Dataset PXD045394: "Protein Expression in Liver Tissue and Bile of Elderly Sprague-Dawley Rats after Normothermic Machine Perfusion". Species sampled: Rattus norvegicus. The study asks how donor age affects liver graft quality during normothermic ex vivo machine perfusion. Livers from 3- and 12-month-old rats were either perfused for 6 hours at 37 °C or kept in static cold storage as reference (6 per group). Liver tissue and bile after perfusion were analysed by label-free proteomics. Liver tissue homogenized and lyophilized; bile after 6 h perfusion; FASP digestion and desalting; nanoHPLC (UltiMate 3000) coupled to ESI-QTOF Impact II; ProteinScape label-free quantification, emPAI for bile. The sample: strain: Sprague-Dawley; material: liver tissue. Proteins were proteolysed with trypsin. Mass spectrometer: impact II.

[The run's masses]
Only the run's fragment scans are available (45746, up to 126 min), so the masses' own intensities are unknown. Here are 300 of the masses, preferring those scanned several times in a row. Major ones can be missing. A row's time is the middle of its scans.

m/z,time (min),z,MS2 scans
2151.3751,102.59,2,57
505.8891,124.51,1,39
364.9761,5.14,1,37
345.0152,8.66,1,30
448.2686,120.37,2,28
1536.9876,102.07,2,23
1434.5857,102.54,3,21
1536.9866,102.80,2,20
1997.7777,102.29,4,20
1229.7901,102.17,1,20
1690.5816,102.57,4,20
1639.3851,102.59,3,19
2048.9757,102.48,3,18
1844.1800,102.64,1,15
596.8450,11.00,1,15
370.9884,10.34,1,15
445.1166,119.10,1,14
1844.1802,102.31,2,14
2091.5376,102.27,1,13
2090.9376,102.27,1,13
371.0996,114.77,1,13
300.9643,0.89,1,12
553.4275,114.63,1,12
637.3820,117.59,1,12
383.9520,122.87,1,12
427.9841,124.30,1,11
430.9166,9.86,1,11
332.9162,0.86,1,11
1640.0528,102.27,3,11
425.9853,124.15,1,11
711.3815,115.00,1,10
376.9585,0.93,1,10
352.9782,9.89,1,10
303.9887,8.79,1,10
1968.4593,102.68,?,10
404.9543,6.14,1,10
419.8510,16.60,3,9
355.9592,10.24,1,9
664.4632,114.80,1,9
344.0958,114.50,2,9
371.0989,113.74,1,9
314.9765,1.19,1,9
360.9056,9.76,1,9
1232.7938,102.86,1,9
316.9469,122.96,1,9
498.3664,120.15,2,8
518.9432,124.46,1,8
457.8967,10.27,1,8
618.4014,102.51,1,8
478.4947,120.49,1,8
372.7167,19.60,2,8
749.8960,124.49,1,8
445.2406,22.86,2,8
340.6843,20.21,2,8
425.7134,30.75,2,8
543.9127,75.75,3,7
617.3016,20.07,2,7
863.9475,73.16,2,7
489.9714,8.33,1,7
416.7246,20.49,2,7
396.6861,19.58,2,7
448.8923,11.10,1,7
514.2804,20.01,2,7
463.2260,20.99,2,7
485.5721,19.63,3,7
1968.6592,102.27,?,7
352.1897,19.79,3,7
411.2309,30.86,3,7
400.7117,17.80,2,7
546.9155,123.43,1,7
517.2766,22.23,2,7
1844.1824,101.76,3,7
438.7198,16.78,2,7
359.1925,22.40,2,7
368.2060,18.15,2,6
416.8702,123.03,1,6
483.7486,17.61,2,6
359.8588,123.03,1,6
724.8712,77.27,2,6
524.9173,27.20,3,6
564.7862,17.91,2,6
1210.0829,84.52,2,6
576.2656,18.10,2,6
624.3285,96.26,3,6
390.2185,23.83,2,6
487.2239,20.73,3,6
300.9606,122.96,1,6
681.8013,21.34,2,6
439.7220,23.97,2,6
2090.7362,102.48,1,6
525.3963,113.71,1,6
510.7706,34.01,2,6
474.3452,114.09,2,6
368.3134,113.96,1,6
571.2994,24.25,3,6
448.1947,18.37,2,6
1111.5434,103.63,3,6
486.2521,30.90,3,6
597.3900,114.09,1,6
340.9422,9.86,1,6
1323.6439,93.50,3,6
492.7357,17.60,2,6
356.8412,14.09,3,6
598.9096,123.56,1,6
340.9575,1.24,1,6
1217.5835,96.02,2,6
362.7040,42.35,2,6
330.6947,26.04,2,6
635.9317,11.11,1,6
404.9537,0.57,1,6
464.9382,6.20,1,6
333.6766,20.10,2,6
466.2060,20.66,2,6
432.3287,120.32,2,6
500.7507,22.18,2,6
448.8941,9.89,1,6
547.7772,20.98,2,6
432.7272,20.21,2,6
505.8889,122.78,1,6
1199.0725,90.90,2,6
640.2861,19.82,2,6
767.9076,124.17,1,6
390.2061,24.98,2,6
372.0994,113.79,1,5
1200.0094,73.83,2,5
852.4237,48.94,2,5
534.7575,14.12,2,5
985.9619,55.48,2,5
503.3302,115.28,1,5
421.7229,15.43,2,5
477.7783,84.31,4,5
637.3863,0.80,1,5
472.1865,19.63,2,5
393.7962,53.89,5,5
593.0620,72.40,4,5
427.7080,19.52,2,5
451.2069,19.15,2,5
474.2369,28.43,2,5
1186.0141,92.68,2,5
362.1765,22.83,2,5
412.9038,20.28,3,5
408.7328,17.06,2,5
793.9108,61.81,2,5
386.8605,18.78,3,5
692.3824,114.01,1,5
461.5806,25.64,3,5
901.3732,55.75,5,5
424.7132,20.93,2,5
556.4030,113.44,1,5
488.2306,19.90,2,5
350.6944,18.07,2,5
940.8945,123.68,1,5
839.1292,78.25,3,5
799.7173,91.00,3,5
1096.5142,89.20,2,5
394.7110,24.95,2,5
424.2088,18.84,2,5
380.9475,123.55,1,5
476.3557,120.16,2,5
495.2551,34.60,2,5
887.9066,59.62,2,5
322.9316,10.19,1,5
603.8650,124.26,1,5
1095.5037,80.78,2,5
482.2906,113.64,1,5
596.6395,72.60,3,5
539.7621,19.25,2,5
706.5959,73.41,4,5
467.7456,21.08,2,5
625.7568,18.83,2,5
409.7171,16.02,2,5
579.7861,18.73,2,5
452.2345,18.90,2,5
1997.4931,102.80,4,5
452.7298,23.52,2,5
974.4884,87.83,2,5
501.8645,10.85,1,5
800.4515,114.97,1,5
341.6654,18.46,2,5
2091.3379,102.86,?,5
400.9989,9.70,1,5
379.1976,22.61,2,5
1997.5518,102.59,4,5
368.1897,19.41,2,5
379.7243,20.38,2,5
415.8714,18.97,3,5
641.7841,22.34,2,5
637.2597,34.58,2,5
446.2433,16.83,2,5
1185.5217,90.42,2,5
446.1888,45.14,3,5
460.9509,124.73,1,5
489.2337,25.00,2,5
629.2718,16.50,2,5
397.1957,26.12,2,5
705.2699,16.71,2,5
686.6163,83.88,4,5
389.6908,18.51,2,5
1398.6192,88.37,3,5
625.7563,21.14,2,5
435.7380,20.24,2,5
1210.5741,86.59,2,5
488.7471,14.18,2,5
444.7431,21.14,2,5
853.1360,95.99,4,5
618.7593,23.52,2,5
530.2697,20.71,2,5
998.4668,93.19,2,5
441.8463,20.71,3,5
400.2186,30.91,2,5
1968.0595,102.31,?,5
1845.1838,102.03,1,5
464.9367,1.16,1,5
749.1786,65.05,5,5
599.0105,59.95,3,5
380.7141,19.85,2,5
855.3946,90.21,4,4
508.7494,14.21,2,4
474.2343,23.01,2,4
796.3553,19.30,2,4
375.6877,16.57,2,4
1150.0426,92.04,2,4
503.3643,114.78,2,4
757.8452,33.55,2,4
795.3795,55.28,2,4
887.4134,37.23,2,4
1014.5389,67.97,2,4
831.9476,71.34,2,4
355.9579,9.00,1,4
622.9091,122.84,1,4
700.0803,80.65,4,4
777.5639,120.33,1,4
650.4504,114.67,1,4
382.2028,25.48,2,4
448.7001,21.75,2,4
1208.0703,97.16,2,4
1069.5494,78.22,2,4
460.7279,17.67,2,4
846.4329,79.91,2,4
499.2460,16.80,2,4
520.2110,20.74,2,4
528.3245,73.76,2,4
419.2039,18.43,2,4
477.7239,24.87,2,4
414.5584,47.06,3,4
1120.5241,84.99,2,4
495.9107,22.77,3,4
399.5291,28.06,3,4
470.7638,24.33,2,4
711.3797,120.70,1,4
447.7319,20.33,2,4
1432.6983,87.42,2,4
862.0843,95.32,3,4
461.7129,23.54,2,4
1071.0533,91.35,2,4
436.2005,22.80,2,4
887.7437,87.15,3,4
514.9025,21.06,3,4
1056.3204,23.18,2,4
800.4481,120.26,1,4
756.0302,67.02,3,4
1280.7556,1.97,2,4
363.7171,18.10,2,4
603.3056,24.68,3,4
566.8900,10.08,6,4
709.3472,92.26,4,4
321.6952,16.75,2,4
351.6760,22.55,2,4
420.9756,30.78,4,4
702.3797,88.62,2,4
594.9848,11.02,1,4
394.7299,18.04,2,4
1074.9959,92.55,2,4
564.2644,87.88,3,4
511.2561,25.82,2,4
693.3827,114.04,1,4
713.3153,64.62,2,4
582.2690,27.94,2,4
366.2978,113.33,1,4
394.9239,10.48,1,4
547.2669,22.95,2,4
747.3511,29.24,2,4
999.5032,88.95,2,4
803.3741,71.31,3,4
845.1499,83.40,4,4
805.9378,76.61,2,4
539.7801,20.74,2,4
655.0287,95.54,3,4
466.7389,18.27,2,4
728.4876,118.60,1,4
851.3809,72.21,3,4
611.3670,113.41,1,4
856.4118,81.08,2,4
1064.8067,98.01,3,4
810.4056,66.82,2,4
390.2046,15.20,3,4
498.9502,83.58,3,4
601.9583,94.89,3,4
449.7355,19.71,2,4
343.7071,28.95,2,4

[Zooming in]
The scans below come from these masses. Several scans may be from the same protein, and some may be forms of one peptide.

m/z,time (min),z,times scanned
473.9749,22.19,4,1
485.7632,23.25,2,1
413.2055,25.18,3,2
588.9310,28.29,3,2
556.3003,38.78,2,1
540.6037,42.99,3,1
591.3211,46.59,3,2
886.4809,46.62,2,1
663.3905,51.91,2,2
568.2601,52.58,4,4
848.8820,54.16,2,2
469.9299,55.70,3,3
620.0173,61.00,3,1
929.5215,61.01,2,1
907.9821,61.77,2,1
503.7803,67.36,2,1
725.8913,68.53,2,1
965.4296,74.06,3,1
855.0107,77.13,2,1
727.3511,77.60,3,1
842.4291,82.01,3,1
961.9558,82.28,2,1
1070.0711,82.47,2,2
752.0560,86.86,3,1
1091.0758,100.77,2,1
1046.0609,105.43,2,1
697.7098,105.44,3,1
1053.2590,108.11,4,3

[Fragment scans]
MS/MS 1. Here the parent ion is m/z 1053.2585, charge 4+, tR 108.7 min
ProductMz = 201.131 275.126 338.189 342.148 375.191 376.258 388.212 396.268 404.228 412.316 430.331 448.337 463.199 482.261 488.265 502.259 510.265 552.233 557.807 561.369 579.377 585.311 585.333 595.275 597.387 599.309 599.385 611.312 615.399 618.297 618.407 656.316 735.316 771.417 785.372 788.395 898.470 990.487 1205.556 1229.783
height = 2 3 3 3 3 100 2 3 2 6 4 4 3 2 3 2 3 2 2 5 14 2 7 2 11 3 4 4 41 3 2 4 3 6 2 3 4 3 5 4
Peptide: HHPLNWLMYSVNGAEIIFNPSATIGELSESMWPIEAR
Est. probability: 0.60
Other possibilities: nothing close
Ions assigned:
585.333,y5
771.417,y6
1205.556,y10
275.126,b2
599.309,b5
785.372,b6
898.470,b7

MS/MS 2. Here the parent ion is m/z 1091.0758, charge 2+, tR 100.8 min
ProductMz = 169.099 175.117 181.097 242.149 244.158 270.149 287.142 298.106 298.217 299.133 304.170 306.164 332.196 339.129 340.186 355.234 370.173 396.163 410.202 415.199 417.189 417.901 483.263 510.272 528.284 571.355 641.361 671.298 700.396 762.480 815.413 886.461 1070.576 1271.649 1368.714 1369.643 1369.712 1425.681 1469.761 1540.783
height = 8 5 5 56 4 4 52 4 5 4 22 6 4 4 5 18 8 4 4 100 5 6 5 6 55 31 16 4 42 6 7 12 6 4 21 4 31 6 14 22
Peptide: [Acetyl]-MLQLIATPSNALADEPVSIR
Est. probability: 0.99
Other possibilities: nothing close
Ions assigned:
175.117,y1
571.355,y5
700.396,y6
815.413,y7
886.461,y8
1070.576,y10
1271.649,y12
1368.714,y13
1469.761,y14
1540.783,y15
287.142,b2
415.199,b3
528.284,b4
641.361,b5
510.272,b4-H2O
242.149,internal LQ
299.133,internal PSN
355.234,internal LQL
370.173,internal PSNA
1369.712,y13 isotope

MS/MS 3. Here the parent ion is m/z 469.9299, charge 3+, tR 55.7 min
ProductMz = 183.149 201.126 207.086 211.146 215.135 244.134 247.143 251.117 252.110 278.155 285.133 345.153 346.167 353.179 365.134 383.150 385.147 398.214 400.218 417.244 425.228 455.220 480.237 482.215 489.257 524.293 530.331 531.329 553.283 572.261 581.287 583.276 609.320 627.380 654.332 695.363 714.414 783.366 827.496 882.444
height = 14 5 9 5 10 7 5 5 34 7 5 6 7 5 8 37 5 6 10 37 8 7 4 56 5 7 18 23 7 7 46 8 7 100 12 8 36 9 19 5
Peptide: HNMVVISPILER
Est. probability: 0.99
Other possibilities: nothing close
Ions assigned:
417.244,y3
530.331,y4
627.380,y5
714.414,y6
827.496,y7
252.110,b2
383.150,b3
482.215,b4
581.287,b5
400.218,y3-NH3
365.134,b3-H2O
183.149,internal PI-CO
211.146,internal PI

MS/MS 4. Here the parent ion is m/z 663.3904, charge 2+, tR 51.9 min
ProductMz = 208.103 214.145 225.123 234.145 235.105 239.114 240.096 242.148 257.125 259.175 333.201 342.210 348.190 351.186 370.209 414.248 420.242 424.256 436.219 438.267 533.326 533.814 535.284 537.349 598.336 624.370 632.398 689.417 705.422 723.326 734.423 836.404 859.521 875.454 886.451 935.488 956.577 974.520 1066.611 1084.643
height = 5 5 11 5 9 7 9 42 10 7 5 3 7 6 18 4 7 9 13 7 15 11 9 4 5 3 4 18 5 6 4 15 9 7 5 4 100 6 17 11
Peptide: IQQPGIGVISVSK
Est. probability: 0.99
Other possibilities: nothing close
Ions assigned:
234.145,y2
420.242,y4
533.326,y5
632.398,y6
689.417,y7
859.521,y9
956.577,y10
1084.643,y11
242.148,b2
370.209,b3
1066.611,y11-H2O
533.814,y11-H2O++
598.336,y12-NH3++
225.123,b2-NH3
342.210,a3
257.125,internal QQ
424.256,internal PGIGV

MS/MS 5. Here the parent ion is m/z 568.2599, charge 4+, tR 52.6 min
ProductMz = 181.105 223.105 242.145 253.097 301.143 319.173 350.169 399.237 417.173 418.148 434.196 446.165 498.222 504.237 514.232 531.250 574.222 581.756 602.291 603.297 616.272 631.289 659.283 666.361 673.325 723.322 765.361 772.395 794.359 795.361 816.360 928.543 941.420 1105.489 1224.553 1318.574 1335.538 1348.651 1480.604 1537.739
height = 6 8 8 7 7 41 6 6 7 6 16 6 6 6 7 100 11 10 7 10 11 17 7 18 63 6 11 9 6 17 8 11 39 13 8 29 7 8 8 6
Peptide: AHHDLGYFYGSSYVAAPDGSR
Est. probability: 0.90
Other possibilities: nothing close
Ions assigned:
319.173,y3
434.196,y4
531.250,y5
602.291,y6
673.325,y7
772.395,y8
631.289,b6
794.359,b7
941.420,b8
417.173,y4-NH3
514.232,y5-NH3
659.283,b12-H2O++
1480.604,b13-H2O
181.105,a2
603.297,a6
350.169,internal SYV

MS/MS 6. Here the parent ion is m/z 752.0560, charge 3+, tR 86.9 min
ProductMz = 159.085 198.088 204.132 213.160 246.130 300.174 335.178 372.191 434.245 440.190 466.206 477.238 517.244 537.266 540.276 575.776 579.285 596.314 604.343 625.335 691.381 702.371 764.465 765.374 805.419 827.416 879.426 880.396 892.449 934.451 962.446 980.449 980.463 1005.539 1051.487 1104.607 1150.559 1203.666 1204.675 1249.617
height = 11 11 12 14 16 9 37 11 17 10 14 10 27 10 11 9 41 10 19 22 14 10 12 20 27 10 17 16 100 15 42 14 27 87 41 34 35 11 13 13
Peptide: DHGGVLWNTAVVISNSGLVMGK
Est. probability: 0.99
Other possibilities: nothing close
Ions assigned:
204.132,y2
335.178,y3
434.245,y4
604.343,y6
691.381,y7
805.419,y8
892.449,y9
1005.539,y10
1104.607,y11
1203.666,y12
466.206,b5
579.285,b6
765.374,b7
879.426,b8
980.463,b9
1051.487,b10
1150.559,b11
575.776,b11++
1249.617,b12
962.446,b9-H2O
517.244,b10-H2O++
213.160,internal VL
1204.675,y12 isotope

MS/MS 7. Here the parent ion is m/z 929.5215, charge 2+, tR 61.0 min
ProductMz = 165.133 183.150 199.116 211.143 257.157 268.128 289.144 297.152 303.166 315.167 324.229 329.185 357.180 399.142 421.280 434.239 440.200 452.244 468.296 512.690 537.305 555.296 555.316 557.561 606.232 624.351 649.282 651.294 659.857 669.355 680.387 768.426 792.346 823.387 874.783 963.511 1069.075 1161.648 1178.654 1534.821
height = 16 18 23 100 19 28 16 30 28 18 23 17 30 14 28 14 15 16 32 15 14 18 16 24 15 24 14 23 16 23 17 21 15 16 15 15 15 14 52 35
Peptide: IPLPTSAPVAEQVSALHK
Est. probability: 0.90
Other possibilities: nothing close
Ions assigned:
468.296,y4
555.316,y5
1178.654,y11
1534.821,y15
211.143,b2
324.229,b3
421.280,b4
680.387,b7
537.305,y5-H2O
1161.648,y11-NH3
659.857,y13-H2O++
183.150,a2
315.167,internal QVS

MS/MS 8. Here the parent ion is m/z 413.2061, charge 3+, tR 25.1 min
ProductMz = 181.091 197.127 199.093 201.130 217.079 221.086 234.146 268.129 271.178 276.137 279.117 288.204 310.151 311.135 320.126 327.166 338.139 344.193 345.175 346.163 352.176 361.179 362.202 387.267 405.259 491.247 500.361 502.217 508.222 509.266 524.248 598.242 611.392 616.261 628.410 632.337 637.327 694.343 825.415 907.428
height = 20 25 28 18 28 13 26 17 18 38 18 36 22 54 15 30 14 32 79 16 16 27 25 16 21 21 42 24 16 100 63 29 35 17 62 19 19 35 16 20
Peptide: DEKENLFQSK
Est. probability: 0.99
Other possibilities: nothing close
Ions assigned:
234.146,y2
362.202,y3
502.217,b4
616.261,b5
344.193,y3-H2O
345.175,a3

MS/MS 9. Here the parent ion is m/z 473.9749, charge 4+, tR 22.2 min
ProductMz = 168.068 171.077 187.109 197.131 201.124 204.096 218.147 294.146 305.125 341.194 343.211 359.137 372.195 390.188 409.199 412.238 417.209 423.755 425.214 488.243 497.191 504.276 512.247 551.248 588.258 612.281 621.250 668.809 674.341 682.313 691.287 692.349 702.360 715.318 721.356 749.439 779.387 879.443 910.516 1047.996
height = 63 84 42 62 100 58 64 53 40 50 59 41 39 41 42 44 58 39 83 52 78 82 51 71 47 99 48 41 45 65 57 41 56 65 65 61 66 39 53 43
Peptide: VGQEHYPNEFTSGDGKK
Est. probability: 0.60
Other possibilities: nothing close
Ions assigned:
504.276,y5
692.349,y7
551.248,b5
674.341,y7-H2O
715.318,b13-NH3++

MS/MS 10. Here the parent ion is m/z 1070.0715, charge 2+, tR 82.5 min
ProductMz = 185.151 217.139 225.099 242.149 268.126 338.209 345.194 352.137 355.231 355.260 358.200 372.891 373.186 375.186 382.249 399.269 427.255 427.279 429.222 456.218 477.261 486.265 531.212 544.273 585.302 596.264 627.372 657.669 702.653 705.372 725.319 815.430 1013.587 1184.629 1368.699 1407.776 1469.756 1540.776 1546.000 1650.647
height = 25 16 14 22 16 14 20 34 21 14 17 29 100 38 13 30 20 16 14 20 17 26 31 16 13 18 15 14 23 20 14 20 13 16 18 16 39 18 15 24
Against scan 2, this peptide measures about 42.01 Da lighter. Shared peaks include scan 2's y7, y13, y14 and y15. Moved by the same mass: that scan's b3 to 373.186, b4 to 486.265.
Peptide: MLQLIATPSNALADEPVSIR
Est. probability: 0.90
Other possibilities: nothing close
Ions assigned:
815.430,y7
1184.629,y11
1368.699,y13
1469.756,y14
1540.776,y15
373.186,b3
486.265,b4
358.200,y3-NH3
217.139,a2
345.194,a3
355.231,internal LQL

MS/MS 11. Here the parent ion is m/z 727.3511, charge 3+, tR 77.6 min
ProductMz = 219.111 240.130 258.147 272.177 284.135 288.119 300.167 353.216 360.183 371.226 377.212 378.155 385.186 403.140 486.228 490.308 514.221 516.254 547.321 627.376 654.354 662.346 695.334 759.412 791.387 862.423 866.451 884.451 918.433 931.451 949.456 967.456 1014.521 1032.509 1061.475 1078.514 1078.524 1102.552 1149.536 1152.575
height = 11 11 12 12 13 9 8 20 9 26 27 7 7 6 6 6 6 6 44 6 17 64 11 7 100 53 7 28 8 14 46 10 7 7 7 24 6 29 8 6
Peptide: EKLPWTEFAESAEDGLTTR
Est. probability: 0.99
Other possibilities: nothing close
Ions assigned:
377.212,y3
547.321,y5
662.346,y6
791.387,y7
862.423,y8
949.456,y9
1078.514,y10
1149.536,y11
258.147,b2
371.226,b3
654.354,b5
884.451,b7
516.254,b8++
1102.552,b9
695.334,b12++
360.183,y3-NH3
931.451,y9-H2O
1061.475,y10-NH3
240.130,b2-H2O
353.216,b3-H2O
866.451,b7-H2O
219.111,internal FA
288.119,internal AES
385.186,internal PWT

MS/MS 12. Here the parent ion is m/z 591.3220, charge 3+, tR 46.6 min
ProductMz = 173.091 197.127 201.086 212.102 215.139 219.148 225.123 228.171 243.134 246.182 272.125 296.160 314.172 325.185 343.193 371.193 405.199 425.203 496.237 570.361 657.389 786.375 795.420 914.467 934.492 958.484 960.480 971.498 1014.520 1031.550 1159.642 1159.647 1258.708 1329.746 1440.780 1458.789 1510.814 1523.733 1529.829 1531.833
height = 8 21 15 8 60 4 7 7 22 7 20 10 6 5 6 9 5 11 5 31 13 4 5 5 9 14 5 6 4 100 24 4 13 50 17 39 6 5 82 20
Peptide: ELAEAVKPNYSPNIVK
Est. probability: 0.99
Other possibilities: nothing close
Ions assigned:
246.182,y2
570.361,y5
657.389,y6
934.492,y8
1031.550,y9
1159.647,y10
1258.708,y11
1329.746,y12
1458.789,y13
1529.829,y14
243.134,b2
314.172,b3
228.171,y2-H2O
1014.520,y9-NH3
1440.780,y13-H2O
225.123,b2-H2O
296.160,b3-H2O
425.203,b4-H2O
496.237,b5-H2O
215.139,a2
173.091,internal AE-CO
201.086,internal AE
212.102,internal PN
272.125,internal AEA
325.185,internal PNI
371.193,internal AEAV

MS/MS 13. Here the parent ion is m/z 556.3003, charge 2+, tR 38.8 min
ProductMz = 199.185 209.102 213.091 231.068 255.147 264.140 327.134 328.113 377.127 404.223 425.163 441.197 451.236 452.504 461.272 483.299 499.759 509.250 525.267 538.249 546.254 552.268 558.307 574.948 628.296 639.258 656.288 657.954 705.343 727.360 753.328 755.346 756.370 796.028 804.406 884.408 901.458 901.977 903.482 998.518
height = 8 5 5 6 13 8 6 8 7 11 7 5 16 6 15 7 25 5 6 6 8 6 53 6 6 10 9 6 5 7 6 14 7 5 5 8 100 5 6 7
Peptide: LPPDDLSQVK
Est. probability: 0.99
Other possibilities: nothing close
Ions assigned:
461.272,y4
804.406,y7
901.458,y8
451.236,y8++
998.518,y9
499.759,y9++
538.249,b5
328.113,internal PDD
425.163,internal PPDD
441.197,internal PDDL
656.288,internal PDDLSQ

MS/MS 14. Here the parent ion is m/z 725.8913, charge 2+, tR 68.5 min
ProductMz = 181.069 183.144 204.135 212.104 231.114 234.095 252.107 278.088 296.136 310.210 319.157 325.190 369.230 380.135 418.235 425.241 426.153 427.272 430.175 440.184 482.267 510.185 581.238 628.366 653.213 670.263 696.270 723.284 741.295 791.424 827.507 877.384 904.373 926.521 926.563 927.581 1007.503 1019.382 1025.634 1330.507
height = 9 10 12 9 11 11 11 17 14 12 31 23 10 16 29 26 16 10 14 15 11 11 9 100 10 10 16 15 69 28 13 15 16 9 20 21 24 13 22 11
Peptide: [Carbamyl]-HNMVVISPILER
Est. probability: 0.35
Other possibilities: nothing close
Ions assigned:
827.507,y7
926.563,y8
1025.634,y9
181.069,b1
426.153,b3
278.088,b2-NH3

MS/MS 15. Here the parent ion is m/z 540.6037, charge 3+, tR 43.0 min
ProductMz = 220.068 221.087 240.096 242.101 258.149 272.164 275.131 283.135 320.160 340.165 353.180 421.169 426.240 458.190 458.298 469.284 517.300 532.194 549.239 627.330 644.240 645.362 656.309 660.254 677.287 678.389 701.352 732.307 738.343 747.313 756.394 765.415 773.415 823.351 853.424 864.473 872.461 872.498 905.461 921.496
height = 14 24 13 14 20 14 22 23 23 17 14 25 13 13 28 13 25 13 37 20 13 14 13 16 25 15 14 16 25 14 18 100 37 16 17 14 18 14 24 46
Peptide: QEYQQAVQQLEQK
Est. probability: 0.99
Other possibilities: nothing close
Ions assigned:
517.300,y4
645.362,y5
773.415,y6
872.498,y7
421.169,b3
549.239,b4
677.287,b5
258.149,y2-NH3
756.394,y6-NH3
240.096,b2-H2O
532.194,b4-NH3
660.254,b5-NH3

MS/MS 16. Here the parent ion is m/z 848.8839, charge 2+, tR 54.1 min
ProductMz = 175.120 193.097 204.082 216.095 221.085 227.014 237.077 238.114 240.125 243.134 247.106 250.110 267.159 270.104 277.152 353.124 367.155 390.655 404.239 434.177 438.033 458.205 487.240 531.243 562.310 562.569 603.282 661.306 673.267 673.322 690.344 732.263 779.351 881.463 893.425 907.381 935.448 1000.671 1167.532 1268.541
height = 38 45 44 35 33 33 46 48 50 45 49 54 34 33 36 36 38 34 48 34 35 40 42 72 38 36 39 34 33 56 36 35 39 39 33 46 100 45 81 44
Peptide: GYFYGSSYVAAPDGSR
Est. probability: 0.45
Other possibilities: nothing close
Ions assigned:
175.120,y1
531.243,y5
673.322,y7
935.448,y9
193.097,a2

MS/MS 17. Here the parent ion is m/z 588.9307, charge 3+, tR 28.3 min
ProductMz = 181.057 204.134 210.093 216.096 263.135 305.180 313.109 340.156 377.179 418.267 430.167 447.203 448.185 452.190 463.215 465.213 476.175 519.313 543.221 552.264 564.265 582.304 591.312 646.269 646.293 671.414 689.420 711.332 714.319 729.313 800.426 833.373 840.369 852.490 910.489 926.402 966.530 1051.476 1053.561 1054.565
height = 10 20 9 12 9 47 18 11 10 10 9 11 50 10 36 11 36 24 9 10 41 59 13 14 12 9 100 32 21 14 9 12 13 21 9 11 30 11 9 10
Peptide: VGQEHYPNEFTSGDGK
Est. probability: 0.90
Other possibilities: nothing close
Ions assigned:
204.134,y2
463.215,y5
564.265,y6
711.332,y7
840.369,y8
1051.476,y10
833.373,y15++
714.319,b6
452.190,internal GQEH

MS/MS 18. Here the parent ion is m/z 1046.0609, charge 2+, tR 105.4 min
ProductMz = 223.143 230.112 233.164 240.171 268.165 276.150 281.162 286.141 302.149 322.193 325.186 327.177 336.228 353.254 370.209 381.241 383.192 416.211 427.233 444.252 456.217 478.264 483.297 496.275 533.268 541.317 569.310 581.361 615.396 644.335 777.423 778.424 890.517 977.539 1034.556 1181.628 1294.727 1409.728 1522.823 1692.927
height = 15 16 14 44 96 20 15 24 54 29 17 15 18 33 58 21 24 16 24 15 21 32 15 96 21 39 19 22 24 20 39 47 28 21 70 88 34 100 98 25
Peptide: GPFPGIIDLFGSIGGLVEFR
Est. probability: 0.99
Other possibilities: nothing close
Ions assigned:
322.193,y2
777.423,y7
890.517,y8
977.539,y9
1034.556,y10
1181.628,y11
1294.727,y12
1409.728,y13
1522.823,y14
1692.927,y16
302.149,b3
456.217,b5
569.310,b6
533.268,y4-NH3
268.165,internal PGI
496.275,internal PGIID

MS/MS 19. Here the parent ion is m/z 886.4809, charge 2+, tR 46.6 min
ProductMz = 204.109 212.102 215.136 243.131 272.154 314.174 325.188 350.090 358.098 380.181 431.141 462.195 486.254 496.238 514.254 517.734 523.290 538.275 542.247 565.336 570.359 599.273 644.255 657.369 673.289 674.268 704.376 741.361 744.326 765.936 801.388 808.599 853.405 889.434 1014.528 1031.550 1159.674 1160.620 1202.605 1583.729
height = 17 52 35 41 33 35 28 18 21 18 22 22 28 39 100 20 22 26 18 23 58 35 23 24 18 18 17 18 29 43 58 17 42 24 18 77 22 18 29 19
The same neutral mass as scan 12, in a different charge state and at about the same time. The peaks in common include that scan's b2, b3, y5 and y9.
Peptide: ELAEAVKPNYSPNIVK
Est. probability: 0.90
Other possibilities: nothing close
Ions assigned:
570.359,y5
1031.550,y9
243.131,b2
314.174,b3
514.254,b5
1202.605,b11
1014.528,y9-NH3
496.238,b5-H2O
215.136,a2
486.254,a5
325.188,internal PNI
462.195,internal PNYS
673.289,internal PNYSPN

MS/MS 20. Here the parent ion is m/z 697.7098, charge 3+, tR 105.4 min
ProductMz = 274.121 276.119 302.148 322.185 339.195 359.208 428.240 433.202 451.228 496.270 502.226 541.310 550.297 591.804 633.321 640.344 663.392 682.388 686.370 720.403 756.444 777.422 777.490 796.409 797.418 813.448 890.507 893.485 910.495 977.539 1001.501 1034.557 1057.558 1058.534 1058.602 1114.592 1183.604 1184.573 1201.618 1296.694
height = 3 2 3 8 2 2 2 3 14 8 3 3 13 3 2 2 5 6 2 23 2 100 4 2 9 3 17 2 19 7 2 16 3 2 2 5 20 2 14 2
The same neutral mass as scan 18, in a different charge state and at about the same time. Recurring here: that scan's b3, y2, y7, y8, y9 and y10.
Peptide: GPFPGIIDLFGSIGGLVEFR
Est. probability: 0.99
Other possibilities: nothing close
Ions assigned:
322.185,y2
451.228,y3
550.297,y4
720.403,y6
777.422,y7
890.507,y8
977.539,y9
1034.557,y10
302.148,b3
682.388,b7
797.418,b8
910.495,b9
1057.558,b10
1114.592,b11
1201.618,b12
1183.604,b12-H2O
1296.694,b13-H2O
496.270,internal PGIID

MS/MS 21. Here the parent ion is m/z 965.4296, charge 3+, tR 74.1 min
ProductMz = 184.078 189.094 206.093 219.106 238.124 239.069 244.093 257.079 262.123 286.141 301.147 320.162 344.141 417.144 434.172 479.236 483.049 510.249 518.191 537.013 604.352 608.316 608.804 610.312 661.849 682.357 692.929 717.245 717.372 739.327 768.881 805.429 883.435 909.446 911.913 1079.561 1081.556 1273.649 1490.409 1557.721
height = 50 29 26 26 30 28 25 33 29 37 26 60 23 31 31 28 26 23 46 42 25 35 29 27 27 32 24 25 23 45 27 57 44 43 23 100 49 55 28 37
Peptide: GDFNESTYYMEGNLGHPVFQTQFGR
Est. probability: 0.90
Other possibilities: nothing close
Ions assigned:
608.316,y5
883.435,y7
1079.561,y9
608.804,y10++
1273.649,y11
909.446,y16++
434.172,b4
417.144,b4-NH3

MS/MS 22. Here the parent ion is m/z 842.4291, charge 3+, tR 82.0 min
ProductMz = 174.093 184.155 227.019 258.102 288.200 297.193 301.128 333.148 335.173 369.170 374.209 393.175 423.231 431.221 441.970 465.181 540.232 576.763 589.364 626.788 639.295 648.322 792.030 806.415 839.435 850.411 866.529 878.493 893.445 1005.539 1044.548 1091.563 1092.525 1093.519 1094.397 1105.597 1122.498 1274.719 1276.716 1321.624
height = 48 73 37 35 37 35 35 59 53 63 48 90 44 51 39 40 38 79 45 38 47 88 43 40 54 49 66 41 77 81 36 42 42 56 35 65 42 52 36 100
Compared with scan 6, the neutral mass is about 271.12 Da heavier. Recurring here: that scan's y3 and y10. Shifted by that mass: scan 6's b6 to 850.411 (b8 here).
Peptide: DRDHGGVLWNTAVVISNSGLVMGK
Est. probability: 0.60
Other possibilities: nothing close
Ions assigned:
335.173,y3
1005.539,y10
1274.719,y13
369.170,b7++
850.411,b8

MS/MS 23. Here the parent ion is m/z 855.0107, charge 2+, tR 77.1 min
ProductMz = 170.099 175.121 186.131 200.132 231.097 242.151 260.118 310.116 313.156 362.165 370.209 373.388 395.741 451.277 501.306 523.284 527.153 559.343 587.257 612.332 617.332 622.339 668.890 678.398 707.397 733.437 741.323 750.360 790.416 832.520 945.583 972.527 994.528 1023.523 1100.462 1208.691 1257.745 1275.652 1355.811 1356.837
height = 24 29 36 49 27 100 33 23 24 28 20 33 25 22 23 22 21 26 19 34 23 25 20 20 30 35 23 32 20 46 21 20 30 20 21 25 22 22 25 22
Peptide: AIGLPPSQIVTITATVK
Est. probability: 0.90
Other possibilities: nothing close
Ions assigned:
733.437,y7
832.520,y8
945.583,y9
1257.745,y12
242.151,b3
501.306,y5-H2O
668.890,y13-H2O++

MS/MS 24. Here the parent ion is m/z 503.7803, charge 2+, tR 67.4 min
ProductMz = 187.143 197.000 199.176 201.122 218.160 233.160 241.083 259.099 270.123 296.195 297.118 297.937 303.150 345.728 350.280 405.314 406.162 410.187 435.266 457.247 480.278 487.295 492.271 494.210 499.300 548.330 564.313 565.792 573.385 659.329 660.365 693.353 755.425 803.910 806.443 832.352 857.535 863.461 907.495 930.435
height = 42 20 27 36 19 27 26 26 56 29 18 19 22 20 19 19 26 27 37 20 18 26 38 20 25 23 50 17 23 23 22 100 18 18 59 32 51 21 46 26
Peptide: VTLEEFLR
Est. probability: 0.55
Other possibilities: LSLEEFIR, probability 0.45
Different peptides fit this precursor.
Ions assigned under the best match:
435.266,y3
564.313,y4
693.353,y5
806.443,y6
907.495,y7
201.122,b2
296.195,b3-H2O
406.162,internal EEF

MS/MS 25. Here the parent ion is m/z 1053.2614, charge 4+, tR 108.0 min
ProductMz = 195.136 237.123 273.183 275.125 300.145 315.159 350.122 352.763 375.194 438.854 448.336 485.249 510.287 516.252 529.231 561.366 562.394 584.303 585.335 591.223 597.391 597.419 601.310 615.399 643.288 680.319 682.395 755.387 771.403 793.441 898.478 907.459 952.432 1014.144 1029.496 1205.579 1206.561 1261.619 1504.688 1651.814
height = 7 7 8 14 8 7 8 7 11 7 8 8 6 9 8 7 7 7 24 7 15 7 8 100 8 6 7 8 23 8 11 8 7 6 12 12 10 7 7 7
Peptide: HHPLNWLMYSVNGAEIIFNPSATIGELSESMWPIEAR
Est. probability: 0.60
Other possibilities: nothing close
Ions assigned:
375.194,y3
585.335,y5
771.403,y6
1205.579,y10
1504.688,y13
275.125,b2
898.478,b7
1029.496,b8
755.387,internal PLNWLM

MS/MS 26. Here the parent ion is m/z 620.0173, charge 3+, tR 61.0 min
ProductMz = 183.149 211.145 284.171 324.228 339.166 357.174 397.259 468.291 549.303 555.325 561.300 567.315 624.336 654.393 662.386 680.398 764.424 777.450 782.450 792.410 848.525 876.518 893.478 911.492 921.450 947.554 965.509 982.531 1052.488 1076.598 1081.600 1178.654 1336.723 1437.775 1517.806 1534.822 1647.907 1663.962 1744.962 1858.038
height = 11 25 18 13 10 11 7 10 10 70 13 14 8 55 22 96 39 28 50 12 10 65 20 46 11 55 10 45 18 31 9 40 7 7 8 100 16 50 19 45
Same neutral mass as scan 7, at another charge and at about the same time. Recurring here: scan 7's b2, b3, b7, y4, y5, y11 and y15.
Peptide: IPLPTSAPVAEQVSALHK
Est. probability: 0.99
Other possibilities: nothing close
Ions assigned:
284.171,y2
397.259,y3
468.291,y4
555.325,y5
654.393,y6
782.450,y7
911.492,y8
982.531,y9
1081.600,y10
1178.654,y11
1336.723,y13
1437.775,y14
1534.822,y15
1647.907,y16
1744.962,y17
211.145,b2
324.228,b3
680.398,b7
777.450,b8
876.518,b9
947.554,b10
1076.598,b11
893.478,y8-H2O
965.509,y9-NH3
1517.806,y15-NH3
662.386,b7-H2O
183.149,a2
848.525,a9
1858.038,parent
339.166,internal EQV-H2O
357.174,internal EQV
567.315,internal PLPTSA
624.336,internal PVAEQV

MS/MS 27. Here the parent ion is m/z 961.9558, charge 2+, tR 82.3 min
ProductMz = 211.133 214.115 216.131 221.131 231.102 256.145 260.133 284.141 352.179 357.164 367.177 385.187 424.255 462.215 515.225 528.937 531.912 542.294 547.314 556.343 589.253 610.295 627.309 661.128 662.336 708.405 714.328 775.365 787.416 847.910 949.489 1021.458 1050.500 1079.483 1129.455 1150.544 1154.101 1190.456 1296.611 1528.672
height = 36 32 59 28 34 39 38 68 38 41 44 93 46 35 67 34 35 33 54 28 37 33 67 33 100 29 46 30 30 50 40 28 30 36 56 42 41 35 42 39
Relative to scan 11, this peptide measures about 257.13 Da lighter. The peaks in common include that scan's y5 and y6. Moved by the same mass: that scan's b7 to 627.309 (b5 here).
Peptide: LPWTEFAESAEDGLTTR
Est. probability: 0.60
Other possibilities: nothing close
Ions assigned:
547.314,y5
662.336,y6
1296.611,y12
627.309,b5
1528.672,b14-H2O

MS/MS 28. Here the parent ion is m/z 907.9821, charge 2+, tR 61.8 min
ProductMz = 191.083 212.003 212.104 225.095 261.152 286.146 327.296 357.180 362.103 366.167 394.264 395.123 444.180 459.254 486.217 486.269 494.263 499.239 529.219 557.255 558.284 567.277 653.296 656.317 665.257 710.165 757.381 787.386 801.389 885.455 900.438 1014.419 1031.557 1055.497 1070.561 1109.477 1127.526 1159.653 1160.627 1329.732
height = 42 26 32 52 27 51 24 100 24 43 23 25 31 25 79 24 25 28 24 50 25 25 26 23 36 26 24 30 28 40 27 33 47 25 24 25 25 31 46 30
Peptide: [Carbamyl]-ELAEAVKPNYSPNIVK
Est. probability: 0.40
Other possibilities: nothing close
Ions assigned:
1031.557,y9
1159.653,y10
1329.732,y12
357.180,b3
486.217,b4
557.255,b5
656.317,b6

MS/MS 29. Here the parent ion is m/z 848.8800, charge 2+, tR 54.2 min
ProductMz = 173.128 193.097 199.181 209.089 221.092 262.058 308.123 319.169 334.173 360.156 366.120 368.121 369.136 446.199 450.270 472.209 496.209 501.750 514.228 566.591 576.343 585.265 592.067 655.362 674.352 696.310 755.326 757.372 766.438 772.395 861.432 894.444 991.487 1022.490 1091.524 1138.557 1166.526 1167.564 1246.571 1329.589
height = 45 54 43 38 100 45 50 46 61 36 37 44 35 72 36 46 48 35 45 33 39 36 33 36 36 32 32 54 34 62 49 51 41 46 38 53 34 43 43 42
Relative to scan 5, this peptide measures about 573.27 Da lighter. Shared peaks include that scan's y3 and y8. Moved by the same mass: that scan's b7 to 221.092 (b2 here).
Peptide: GYFYGSSYVAAPDGSR
Est. probability: 0.75
Other possibilities: nothing close
Ions assigned:
319.169,y3
772.395,y8
1022.490,y10
1329.589,y13
221.092,b2
1166.526,b11
514.228,y5-NH3
585.265,y6-NH3
1091.524,y11-H2O
193.097,a2
308.123,internal YGS

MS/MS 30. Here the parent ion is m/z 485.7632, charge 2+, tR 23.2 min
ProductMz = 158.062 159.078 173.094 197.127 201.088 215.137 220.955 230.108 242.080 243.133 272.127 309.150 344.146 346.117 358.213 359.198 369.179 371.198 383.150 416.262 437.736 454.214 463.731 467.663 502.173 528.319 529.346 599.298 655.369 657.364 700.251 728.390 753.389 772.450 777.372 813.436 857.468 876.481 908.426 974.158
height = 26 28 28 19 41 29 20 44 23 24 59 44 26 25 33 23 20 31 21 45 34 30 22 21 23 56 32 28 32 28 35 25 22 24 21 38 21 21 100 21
Against scan 12, this peptide measures about 801.43 Da lighter. Recurring here: that scan's b2. Moved by the same mass: that scan's y10 to 358.213 (y3 here), y12 to 528.319 (y5 here), y13 to 657.364 (y6 here), y14 to 728.390 (y7 here).
Peptide: ELAEAVKPN
Est. probability: 0.98
Other possibilities: nothing close
Ions assigned:
358.213,y3
528.319,y5
657.364,y6
728.390,y7
243.133,b2
215.137,a2

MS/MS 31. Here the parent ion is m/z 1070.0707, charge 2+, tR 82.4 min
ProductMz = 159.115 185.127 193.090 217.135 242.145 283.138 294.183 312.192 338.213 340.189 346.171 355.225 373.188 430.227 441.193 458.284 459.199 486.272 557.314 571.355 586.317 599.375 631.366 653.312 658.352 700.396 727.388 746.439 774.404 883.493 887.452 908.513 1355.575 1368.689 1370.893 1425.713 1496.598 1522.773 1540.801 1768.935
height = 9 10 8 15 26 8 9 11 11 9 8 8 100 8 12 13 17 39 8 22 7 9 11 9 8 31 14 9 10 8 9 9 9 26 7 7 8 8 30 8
The same precursor as scan 10 and at about the same time. Shared peaks include scan 10's b3, b4, y13 and y15.
Peptide: MLQLIATPSNALADEPVSIR
Est. probability: 0.90
Other possibilities: nothing close
Ions assigned:
571.355,y5
700.396,y6
1368.689,y13
1540.801,y15
373.188,b3
486.272,b4
1522.773,y15-H2O
217.135,a2
185.127,internal IA
441.193,internal DEPV

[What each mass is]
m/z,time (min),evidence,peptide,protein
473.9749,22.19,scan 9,VGQEHYPNEFTSGDGKK (uncertain),"Upb1, if the peptide is right"
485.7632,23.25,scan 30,ELAEAVKPN,Upb1
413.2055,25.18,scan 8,DEKENLFQSK,Acnat2
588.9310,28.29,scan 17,VGQEHYPNEFTSGDGK,Upb1
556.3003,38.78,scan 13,LPPDDLSQVK,Upb1
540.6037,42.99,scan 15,QEYQQAVQQLEQK,Nucb2
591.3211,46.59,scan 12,ELAEAVKPNYSPNIVK,Upb1
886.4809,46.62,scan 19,ELAEAVKPNYSPNIVK,Upb1
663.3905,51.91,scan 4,IQQPGIGVISVSK,Acnat2
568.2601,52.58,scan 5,AHHDLGYFYGSSYVAAPDGSR,Upb1
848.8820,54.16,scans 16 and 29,GYFYGSSYVAAPDGSR (uncertain),"Upb1, if the peptide is right"
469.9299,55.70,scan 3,HNMVVISPILER,Upb1
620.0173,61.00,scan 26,IPLPTSAPVAEQVSALHK,Upb1
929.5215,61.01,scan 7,IPLPTSAPVAEQVSALHK,Upb1
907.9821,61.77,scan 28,[Carbamyl]-ELAEAVKPNYSPNIVK (only a guess),"Upb1, if the peptide is right"
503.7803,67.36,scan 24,VTLEEFLR (uncertain),"Nucb2, if the peptide is right"
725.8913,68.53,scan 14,[Carbamyl]-HNMVVISPILER (only a guess),"Upb1, if the peptide is right"
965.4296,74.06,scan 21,GDFNESTYYMEGNLGHPVFQTQFGR,Upb1
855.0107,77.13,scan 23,AIGLPPSQIVTITATVK,Acnat2
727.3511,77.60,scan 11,EKLPWTEFAESAEDGLTTR,Upb1
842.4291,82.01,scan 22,DRDHGGVLWNTAVVISNSGLVMGK (uncertain),"Upb1, if the peptide is right"
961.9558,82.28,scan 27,LPWTEFAESAEDGLTTR (uncertain),"Upb1, if the peptide is right"
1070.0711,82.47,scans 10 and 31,MLQLIATPSNALADEPVSIR,Acnat2
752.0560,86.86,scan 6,DHGGVLWNTAVVISNSGLVMGK,Upb1
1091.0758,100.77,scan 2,[Acetyl]-MLQLIATPSNALADEPVSIR,Acnat2
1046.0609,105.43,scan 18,GPFPGIIDLFGSIGGLVEFR,Acnat2
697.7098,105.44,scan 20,GPFPGIIDLFGSIGGLVEFR,Acnat2
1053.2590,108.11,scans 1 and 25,HHPLNWLMYSVNGAEIIFNPSATIGELSESMWPIEAR (uncertain),"Upb1, if the peptide is right"

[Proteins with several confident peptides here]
- Scans 2, 4, 8, 10, 18, 20, 23 and 31: 5 peptides of Acyl-coenzyme A amino acid N-acyltransferase 2 (Acnat2, Q5FVR5). These scans cover residues 1-47, 157-176 and 223-235 of its 418 residues.
- Scans 3, 5, 6, 7, 11, 12, 13, 17, 19, 21, 26 and 30: 10 peptides of Beta-ureidopropionase (Upb1, Q03248). These scans cover residues 17-26, 81-98, 131-149, 158-169, 172-193, 203-227, 289-304, 306-326 and 368-383 of its 393 residues. Scans 1, 9, 14, 16, 22, 25, 27, 28 and 29 may belong here too.